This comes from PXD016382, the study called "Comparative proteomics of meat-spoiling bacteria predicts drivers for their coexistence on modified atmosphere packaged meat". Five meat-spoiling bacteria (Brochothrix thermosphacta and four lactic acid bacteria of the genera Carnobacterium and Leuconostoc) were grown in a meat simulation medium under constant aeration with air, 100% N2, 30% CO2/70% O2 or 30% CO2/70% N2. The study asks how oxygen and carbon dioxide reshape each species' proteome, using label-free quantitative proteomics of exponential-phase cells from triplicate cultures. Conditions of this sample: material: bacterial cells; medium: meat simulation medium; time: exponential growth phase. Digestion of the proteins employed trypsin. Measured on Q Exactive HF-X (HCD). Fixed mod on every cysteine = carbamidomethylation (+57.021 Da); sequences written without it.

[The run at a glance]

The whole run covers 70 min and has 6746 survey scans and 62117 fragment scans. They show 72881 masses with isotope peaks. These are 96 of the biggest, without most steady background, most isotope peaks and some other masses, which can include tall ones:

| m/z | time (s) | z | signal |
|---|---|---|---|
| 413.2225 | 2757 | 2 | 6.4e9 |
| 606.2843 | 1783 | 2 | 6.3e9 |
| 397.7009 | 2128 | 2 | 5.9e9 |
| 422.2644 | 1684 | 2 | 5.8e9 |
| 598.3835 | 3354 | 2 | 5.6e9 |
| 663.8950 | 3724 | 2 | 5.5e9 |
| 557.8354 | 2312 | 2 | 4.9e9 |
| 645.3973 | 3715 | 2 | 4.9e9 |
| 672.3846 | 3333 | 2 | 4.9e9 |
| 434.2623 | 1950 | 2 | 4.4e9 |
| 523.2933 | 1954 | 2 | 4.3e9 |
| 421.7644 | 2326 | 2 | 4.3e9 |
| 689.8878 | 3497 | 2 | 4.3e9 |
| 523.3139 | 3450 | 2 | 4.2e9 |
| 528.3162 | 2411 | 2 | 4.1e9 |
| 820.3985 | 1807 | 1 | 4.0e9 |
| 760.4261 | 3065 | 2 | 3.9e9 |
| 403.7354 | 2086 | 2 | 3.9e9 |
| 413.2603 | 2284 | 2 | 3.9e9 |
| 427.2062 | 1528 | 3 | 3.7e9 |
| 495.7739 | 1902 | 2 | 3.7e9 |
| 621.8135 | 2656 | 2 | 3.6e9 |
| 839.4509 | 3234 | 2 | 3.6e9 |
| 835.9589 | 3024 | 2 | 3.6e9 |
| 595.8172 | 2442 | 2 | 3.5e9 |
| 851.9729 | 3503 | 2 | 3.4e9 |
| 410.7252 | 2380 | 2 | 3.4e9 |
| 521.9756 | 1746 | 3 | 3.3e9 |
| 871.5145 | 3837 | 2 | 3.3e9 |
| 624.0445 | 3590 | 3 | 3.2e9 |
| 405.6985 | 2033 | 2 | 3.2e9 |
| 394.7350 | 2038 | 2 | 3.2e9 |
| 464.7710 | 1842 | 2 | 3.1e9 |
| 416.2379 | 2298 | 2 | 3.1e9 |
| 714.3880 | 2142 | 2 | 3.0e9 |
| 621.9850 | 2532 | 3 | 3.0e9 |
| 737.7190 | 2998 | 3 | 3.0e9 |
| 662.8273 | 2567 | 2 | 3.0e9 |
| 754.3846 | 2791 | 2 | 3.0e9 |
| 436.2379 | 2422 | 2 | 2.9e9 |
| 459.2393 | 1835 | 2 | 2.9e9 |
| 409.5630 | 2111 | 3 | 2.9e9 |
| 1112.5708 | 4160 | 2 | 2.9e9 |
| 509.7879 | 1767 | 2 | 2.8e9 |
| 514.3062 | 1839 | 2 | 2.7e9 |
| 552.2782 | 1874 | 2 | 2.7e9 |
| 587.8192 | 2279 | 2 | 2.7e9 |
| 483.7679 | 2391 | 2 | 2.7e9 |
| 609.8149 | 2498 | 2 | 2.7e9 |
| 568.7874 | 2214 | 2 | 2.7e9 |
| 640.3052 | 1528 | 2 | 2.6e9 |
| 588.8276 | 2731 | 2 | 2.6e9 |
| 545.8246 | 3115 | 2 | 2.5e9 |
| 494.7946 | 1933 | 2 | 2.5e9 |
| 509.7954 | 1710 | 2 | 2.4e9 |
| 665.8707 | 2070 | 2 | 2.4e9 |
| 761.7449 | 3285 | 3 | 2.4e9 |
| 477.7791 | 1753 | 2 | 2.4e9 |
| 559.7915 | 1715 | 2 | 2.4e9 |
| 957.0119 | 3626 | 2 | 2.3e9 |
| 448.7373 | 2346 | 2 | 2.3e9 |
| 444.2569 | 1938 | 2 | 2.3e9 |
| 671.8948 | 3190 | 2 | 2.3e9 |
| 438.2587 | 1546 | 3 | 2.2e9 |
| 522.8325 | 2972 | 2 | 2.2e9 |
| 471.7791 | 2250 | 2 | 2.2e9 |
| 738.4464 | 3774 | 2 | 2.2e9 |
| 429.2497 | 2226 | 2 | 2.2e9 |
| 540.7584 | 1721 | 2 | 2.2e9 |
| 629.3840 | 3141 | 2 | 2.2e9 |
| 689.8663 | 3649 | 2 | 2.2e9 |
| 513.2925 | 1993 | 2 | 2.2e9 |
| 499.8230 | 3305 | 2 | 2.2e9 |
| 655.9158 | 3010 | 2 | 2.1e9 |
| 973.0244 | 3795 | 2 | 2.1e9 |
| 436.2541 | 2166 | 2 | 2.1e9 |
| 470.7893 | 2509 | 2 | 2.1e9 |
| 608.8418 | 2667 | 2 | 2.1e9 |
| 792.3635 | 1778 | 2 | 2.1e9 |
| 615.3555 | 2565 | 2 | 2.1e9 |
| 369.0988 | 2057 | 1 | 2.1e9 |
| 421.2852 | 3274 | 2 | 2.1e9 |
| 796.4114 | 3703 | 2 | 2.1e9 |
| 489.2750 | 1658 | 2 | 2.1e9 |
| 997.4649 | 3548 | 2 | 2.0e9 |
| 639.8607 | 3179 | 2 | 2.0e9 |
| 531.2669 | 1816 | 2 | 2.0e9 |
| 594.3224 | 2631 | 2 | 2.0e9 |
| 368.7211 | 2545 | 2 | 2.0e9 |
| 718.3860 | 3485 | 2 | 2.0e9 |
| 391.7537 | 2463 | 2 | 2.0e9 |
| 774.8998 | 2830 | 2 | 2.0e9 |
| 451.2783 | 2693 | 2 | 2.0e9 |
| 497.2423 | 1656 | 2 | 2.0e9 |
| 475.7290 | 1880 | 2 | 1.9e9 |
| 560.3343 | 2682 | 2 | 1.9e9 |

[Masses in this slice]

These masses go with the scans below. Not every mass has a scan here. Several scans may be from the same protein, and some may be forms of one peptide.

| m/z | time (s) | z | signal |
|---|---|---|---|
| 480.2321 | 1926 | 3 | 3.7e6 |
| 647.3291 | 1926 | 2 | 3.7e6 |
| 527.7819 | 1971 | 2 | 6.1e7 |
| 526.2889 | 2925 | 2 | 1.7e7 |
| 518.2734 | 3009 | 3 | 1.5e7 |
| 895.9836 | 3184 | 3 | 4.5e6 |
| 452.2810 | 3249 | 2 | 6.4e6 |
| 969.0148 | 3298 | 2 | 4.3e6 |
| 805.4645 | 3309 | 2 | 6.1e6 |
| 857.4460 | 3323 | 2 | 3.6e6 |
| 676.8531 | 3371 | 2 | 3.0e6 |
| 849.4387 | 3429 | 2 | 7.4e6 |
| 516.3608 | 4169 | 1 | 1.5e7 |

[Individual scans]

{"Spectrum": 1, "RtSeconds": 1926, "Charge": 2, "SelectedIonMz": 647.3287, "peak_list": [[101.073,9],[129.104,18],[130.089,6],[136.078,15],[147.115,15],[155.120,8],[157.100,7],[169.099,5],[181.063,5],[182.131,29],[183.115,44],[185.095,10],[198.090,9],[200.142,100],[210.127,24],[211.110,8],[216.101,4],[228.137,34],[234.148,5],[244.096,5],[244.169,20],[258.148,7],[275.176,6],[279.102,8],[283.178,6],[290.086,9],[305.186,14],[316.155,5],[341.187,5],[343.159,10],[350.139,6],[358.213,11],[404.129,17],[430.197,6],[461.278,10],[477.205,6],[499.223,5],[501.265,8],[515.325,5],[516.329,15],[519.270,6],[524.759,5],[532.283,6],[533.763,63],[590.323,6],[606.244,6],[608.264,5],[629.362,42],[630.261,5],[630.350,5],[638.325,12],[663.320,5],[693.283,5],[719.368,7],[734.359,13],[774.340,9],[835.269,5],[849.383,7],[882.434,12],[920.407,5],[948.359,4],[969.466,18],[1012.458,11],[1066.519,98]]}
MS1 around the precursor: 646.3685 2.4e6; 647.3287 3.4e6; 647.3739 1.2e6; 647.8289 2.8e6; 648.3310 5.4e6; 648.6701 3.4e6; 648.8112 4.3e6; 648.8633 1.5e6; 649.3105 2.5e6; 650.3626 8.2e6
Top hit: QVPSYEESVQK
ID confidence: 99%
Peak assignments: a1 101.073 | y1-H2O 129.104 | y1-NH3 130.089 | imm(Y) 136.078 | y1 147.115 | int. PS-CO 157.100 | int. PS 185.095 | a2 200.142 | b2-H2O 210.127 | b2-NH3 211.110 | b2 228.137 | y2-NH3 258.148 | y2 275.176 | int. ESV 316.155 | y4 461.278 | int. PSYE 477.205 | y9-H2O(2+) 524.759 | y9(2+) 533.763 | y5 590.323 | parent-H2O(2+) 638.325 | int. PSYEES 693.283 | y6 719.368 | y7 882.434 | b8 920.407 | y8 969.466 | y9 1066.519

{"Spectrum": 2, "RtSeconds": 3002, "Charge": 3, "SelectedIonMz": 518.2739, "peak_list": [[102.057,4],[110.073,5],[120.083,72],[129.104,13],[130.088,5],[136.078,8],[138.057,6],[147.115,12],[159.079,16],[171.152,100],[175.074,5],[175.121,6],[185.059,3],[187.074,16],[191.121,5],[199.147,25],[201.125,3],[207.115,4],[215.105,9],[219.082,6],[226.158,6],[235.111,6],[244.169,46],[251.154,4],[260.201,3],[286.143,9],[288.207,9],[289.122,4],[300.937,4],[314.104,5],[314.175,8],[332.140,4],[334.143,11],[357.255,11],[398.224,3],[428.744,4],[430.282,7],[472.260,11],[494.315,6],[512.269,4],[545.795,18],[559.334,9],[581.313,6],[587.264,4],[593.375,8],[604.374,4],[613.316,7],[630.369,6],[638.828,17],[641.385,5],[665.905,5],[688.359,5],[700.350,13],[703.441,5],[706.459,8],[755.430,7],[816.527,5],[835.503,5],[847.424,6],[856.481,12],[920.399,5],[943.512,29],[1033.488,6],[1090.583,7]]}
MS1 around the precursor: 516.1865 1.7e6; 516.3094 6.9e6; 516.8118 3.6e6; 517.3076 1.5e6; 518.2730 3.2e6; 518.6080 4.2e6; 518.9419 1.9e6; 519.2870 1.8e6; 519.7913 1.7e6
Top hit: unassigned

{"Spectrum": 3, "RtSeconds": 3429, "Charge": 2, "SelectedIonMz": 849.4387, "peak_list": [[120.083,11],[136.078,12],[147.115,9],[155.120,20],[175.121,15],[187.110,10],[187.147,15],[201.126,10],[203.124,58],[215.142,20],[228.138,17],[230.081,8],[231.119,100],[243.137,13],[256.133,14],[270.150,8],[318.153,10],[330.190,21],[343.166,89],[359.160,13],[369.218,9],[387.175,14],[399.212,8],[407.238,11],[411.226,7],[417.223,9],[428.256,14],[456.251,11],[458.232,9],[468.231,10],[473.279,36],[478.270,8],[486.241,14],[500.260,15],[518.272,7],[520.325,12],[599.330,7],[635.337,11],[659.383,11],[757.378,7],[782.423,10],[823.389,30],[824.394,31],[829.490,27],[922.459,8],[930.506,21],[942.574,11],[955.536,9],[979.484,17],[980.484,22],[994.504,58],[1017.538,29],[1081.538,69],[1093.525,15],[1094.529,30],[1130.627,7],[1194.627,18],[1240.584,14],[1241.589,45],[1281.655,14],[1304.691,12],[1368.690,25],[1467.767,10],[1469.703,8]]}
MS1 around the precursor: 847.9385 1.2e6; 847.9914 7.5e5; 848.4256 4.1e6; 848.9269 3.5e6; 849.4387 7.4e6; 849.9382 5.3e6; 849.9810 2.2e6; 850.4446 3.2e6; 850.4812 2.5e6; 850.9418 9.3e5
Top hit: VMVSSISPDFDLM[Oxidation]IK
ID confidence: 99%
Peak assignments: imm(F) 120.083 | y1 147.115 | a2 203.124 | b2 231.119 | int. MVS 318.153 | b3 330.190 | b4-H2O 399.212 | y3 407.238 | b4 417.223 | b5-H2O 486.241 | y4 520.325 | b6-H2O 599.330 | y6 782.423 | y8-CH4SO 930.506 | y8 994.504 | y9-CH4SO 1017.538 | y9 1081.538 | y10-CH4SO 1130.627 | y10 1194.627 | y11 1281.655 | y12-CH4SO 1304.691 | y12 1368.690 | y13 1467.767
Probably co-isolated: INDIFNGVGMTEMVR (2+, m/z 848.42): y1 175.121 | b2 228.138 | b3 343.166 | b4 456.251 | y7 823.389 | y8 922.459 | y9 979.484 | y10 1093.525

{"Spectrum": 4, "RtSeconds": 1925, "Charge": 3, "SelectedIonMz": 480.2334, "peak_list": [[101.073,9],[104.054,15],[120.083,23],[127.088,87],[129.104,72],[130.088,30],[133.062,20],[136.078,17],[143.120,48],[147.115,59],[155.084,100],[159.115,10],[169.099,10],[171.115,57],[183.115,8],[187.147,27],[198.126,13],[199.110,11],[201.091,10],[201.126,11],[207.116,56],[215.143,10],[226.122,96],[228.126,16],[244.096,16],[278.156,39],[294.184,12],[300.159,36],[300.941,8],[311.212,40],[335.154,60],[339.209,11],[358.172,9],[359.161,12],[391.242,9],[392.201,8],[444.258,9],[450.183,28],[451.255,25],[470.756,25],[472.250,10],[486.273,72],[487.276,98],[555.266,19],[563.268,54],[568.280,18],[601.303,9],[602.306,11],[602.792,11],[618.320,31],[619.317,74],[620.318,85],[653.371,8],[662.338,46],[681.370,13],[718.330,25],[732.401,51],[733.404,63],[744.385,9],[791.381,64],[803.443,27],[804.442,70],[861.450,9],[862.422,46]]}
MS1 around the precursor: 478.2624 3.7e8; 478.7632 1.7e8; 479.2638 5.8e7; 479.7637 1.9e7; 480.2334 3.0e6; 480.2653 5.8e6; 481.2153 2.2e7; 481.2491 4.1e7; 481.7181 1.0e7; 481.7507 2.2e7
Top hit: SFAQSVHYDEQK
ID confidence: 25%
Peak assignments: imm(F) 120.083 | y1-NH3 130.088 | imm(Y) 136.078 | y1 147.115 | a2 207.116 | y10(2+) 602.792

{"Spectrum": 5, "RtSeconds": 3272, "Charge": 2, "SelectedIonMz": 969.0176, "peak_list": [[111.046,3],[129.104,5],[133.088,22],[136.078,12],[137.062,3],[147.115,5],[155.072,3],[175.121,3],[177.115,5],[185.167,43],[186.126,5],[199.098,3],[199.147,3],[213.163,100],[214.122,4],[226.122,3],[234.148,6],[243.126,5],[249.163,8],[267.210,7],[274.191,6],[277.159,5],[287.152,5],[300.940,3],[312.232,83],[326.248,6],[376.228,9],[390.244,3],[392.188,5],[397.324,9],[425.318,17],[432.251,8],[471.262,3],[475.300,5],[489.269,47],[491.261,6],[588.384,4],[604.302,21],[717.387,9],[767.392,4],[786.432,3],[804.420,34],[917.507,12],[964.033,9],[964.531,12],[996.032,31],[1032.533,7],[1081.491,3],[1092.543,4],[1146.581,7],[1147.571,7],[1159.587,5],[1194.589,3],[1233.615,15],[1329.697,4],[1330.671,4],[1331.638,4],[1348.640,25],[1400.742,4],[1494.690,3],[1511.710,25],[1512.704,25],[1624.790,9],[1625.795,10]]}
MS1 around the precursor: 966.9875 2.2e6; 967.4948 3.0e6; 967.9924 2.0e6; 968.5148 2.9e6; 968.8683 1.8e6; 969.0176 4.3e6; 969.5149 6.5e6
Top hit: no peptide assigned

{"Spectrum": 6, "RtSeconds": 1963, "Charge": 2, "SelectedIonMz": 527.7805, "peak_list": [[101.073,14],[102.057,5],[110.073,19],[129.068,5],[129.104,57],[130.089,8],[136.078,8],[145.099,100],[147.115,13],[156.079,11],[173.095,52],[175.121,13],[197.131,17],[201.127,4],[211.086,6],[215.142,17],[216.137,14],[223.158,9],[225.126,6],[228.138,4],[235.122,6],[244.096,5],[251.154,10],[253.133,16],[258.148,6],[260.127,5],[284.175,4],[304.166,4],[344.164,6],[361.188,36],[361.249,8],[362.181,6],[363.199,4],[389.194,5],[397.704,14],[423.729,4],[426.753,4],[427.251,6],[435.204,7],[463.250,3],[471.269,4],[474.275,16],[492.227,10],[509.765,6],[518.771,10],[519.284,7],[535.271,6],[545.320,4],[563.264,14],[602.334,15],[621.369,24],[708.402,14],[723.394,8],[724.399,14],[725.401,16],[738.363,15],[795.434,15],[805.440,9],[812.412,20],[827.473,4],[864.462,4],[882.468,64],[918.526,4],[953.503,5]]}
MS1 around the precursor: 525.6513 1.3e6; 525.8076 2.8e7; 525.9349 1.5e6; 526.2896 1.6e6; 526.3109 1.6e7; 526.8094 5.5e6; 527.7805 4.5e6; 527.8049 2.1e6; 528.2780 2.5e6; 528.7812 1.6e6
Top hit: TASSSPYTLK
ID confidence: 99%
Peak assignments: y1-H2O 129.104 | y1-NH3 130.089 | imm(Y) 136.078 | a2 145.099 | y1 147.115 | b2 173.095 | b3 260.127 | y3 361.249 | parent-H2O(2+) 518.771 | y5 621.369 | y6 708.402 | y7 795.434 | y8-H2O 864.462 | y8 882.468 | y9 953.503

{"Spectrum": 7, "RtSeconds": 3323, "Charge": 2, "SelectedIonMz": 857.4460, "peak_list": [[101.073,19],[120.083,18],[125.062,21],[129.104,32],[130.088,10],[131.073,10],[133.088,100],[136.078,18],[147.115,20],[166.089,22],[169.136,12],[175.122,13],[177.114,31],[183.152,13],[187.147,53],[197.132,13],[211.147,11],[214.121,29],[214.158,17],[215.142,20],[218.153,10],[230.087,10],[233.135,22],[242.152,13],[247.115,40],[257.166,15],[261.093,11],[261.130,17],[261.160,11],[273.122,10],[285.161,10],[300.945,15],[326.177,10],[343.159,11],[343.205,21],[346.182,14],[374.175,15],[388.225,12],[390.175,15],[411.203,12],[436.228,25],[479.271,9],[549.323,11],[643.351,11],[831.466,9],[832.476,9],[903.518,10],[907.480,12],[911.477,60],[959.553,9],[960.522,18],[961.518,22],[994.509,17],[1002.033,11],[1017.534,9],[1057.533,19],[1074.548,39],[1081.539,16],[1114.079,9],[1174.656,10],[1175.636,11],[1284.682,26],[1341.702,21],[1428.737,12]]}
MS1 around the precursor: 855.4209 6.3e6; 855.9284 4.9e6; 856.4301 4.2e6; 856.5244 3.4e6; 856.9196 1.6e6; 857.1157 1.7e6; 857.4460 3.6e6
Top hit: VGGASGPLYGSAFISMAK picked at isotope +1
ID confidence: 90%
Peak assignments: imm(F) 120.083 | a2 129.104 | y1-NH3 130.088 | imm(Y) 136.078 | y1 147.115 | b3 214.121 | y2 218.153 | a4 257.166 | int. GGAS 273.122 | b4 285.161 | b6-H2O 411.203 | y4 436.228 | y9 911.477 | y10 1074.548 | y12 1284.682 | y13 1341.702 | y14 1428.737

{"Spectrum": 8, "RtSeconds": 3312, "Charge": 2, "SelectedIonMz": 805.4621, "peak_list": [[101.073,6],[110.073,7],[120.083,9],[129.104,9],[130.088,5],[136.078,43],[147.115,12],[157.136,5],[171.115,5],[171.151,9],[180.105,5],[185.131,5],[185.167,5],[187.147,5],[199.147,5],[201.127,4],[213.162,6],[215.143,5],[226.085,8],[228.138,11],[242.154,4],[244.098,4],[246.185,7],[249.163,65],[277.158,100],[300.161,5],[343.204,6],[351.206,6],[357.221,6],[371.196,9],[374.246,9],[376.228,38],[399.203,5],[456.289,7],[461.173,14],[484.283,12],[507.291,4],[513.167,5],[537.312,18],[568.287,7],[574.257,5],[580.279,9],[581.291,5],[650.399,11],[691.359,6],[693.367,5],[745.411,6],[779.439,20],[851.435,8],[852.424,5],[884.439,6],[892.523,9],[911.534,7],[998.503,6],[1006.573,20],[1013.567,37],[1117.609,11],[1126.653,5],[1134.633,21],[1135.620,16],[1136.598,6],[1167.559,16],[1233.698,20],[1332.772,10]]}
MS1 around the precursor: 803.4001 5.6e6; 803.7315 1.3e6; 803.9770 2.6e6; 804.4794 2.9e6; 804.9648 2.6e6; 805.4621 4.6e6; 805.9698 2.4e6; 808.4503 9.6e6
Top hit: YLVVQNIELYQVK picked at isotope +1
ID confidence: 99%
Peak assignments: imm(Q) 101.073 | y1-H2O 129.104 | y1-NH3 130.088 | imm(Y) 136.078 | y1 147.115 | int. VV-CO 171.151 | int. LV-CO 185.167 | int. VV 199.147 | int. LV 213.162 | int. VQ 228.138 | y2 246.185 | a2 249.163 | b2 277.158 | y3-NH3 357.221 | y3 374.246 | b3 376.228 | y4 537.312 | y5 650.399 | y6 779.439 | y7 892.523 | y8 1006.573 | y9-NH3 1117.609 | y9 1134.633 | y10 1233.698 | y11 1332.772

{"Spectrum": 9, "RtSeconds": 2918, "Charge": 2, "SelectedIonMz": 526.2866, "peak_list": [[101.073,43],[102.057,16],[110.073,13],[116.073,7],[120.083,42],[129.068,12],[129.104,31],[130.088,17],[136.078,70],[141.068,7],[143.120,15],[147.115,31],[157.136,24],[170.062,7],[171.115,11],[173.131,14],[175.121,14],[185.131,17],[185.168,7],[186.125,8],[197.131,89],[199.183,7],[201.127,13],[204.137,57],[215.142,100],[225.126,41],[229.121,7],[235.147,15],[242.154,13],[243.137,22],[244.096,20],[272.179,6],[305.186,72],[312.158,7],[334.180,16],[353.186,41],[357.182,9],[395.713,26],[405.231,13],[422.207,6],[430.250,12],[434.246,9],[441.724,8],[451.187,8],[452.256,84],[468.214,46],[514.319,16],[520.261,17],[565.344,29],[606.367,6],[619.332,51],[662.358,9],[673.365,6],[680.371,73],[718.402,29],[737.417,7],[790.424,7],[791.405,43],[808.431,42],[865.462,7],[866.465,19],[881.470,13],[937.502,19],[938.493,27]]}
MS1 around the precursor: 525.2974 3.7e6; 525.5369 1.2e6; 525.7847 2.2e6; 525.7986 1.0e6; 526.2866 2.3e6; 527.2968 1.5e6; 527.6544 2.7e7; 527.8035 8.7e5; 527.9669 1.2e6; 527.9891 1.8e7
Top hit: LGYVVDMVR
ID confidence: 90%
Peak assignments: imm(Y) 136.078 | a2 143.120 | b2 171.115 | y1 175.121 | b3 334.180 | y3 405.231 | y4 520.261 | y5 619.332 | y6 718.402 | y7 881.470 | y8 938.493
Probably co-isolated: ELQDIFTGK (2+, m/z 525.78): y1 147.115 | y2 204.137 | b2 243.137 | y3 305.186 | y4 452.256 | y5 565.344 | y6 680.371 | y7 808.431

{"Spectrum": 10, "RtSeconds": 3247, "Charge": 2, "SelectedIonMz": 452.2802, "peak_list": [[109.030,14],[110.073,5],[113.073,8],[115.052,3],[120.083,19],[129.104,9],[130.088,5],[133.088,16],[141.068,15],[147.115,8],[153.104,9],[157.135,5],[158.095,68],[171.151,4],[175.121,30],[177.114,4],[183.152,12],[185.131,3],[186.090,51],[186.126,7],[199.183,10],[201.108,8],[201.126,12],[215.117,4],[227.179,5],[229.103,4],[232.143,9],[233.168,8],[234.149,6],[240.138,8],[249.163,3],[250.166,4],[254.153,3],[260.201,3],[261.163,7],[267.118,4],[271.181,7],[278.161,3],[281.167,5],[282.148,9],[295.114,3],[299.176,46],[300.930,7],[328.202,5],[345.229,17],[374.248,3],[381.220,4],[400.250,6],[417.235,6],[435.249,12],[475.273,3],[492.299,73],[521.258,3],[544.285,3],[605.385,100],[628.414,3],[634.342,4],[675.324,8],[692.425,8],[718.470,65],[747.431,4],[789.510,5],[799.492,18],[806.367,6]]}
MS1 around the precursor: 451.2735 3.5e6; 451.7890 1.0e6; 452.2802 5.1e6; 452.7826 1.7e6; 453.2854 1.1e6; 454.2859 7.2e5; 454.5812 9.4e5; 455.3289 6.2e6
Top hit: NALLFLGR
ID confidence: 99%
Peak assignments: imm(F) 120.083 | int. AL-CO 157.135 | a2 158.095 | y1 175.121 | int. AL 185.131 | b2 186.090 | int. LL-CO 199.183 | y2-NH3 215.117 | int. LL 227.179 | y2 232.143 | int. LF-CO 233.168 | int. LF 261.163 | a3 271.181 | b3-H2O 281.167 | b3-NH3 282.148 | b3 299.176 | y3-NH3 328.202 | y3 345.229 | int. LLF 374.248 | y4-NH3 475.273 | y4 492.299 | y5 605.385 | y6 718.470 | y7 789.510

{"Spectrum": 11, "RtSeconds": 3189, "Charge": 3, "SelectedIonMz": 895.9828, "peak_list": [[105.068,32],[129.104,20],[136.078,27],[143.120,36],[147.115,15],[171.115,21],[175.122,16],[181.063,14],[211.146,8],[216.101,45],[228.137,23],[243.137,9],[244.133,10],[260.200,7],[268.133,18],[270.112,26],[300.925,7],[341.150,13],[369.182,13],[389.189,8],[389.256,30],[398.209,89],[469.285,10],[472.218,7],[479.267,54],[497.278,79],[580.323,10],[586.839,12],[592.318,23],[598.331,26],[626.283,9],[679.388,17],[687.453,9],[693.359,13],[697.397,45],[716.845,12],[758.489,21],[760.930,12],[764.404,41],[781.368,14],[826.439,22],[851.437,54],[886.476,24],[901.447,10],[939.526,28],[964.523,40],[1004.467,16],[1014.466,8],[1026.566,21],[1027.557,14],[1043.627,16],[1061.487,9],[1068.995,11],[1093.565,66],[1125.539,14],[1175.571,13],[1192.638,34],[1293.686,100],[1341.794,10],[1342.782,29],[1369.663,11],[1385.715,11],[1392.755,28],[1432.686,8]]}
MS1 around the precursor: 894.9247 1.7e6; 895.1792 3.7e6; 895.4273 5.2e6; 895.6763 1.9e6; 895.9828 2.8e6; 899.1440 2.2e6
Top hit: no reliable match

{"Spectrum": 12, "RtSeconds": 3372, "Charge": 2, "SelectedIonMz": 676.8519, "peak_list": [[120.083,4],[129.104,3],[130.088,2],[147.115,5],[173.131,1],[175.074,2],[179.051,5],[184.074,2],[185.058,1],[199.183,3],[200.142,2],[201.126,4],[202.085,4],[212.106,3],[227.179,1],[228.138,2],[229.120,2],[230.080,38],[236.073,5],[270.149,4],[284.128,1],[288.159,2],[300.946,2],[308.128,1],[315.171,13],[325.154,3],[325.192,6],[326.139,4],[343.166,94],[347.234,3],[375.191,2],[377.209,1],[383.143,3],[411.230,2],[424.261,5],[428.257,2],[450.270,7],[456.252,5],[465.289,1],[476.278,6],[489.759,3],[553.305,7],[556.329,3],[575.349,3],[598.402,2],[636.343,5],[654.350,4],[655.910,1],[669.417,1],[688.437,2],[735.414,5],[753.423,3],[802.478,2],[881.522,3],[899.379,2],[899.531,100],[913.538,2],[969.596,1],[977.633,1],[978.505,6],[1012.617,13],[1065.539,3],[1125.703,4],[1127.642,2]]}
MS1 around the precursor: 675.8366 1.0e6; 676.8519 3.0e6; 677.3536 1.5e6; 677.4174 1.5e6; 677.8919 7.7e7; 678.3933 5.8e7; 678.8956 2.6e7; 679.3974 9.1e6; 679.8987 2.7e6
Top hit: SSISPDFDLMIK
ID confidence: 45%
Peak assignments: imm(F) 120.083 | y1-H2O 129.104 | y1-NH3 130.088 | y1 147.115 | b2 175.074 | b3-H2O 270.149 | b3 288.159 | b4 375.191 | y8(2+) 489.759 | y8 978.505 | y9 1065.539

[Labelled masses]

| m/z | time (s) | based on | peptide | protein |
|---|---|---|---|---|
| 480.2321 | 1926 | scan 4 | SFAQSVHYDEQK (only a guess) | Cyclic nucleotide-binding domain-containing protein (A0A7Z8G4M3), if the peptide is right |
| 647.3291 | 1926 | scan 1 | QVPSYEESVQK | Cyclic nucleotide-binding domain-containing protein (A0A7Z8G4M3) |
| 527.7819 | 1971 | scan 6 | TASSSPYTLK | cydB |
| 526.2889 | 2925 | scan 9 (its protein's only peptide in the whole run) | LGYVVDMVR | lspA (rests on one peptide) |
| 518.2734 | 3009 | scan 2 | not assigned | - |
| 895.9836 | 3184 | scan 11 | not assigned | - |
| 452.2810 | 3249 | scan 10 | NALLFLGR | Cyclic nucleotide-binding domain-containing protein (A0A7Z8G4M3) |
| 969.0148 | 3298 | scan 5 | not assigned | - |
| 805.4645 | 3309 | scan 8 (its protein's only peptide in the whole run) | YLVVQNIELYQVK picked at isotope +1 | lspA (rests on one peptide) |
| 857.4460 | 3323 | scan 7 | VGGASGPLYGSAFISMAK picked at isotope +1 | dhaL |
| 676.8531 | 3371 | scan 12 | SSISPDFDLMIK (only a guess) | cydB, if the peptide is right |
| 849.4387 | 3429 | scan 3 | VMVSSISPDFDLM[Oxidation]IK | cydB |
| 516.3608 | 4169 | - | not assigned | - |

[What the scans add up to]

- Scans 1 and 10: 2 peptides of Cyclic nucleotide-binding domain-containing protein (CKN69_05580, A0A7Z8G4M3). These scans cover residues 20-30 and 157-164 of its 222 residues. Scan 4 may belong here too.
- Scans 3 and 6: 2 peptides of Cytochrome d ubiquinol oxidase subunit II (cydB, A0A2R7ZYD6). These scans cover residues 281-305 of its 341 residues. Scan 12 may belong here too.
- Scans 8 and 9: 2 peptides of Lipoprotein signal peptidase (lspA, A0A2R8A054). These scans cover residues 20-32 and 107-115 of its 152 residues.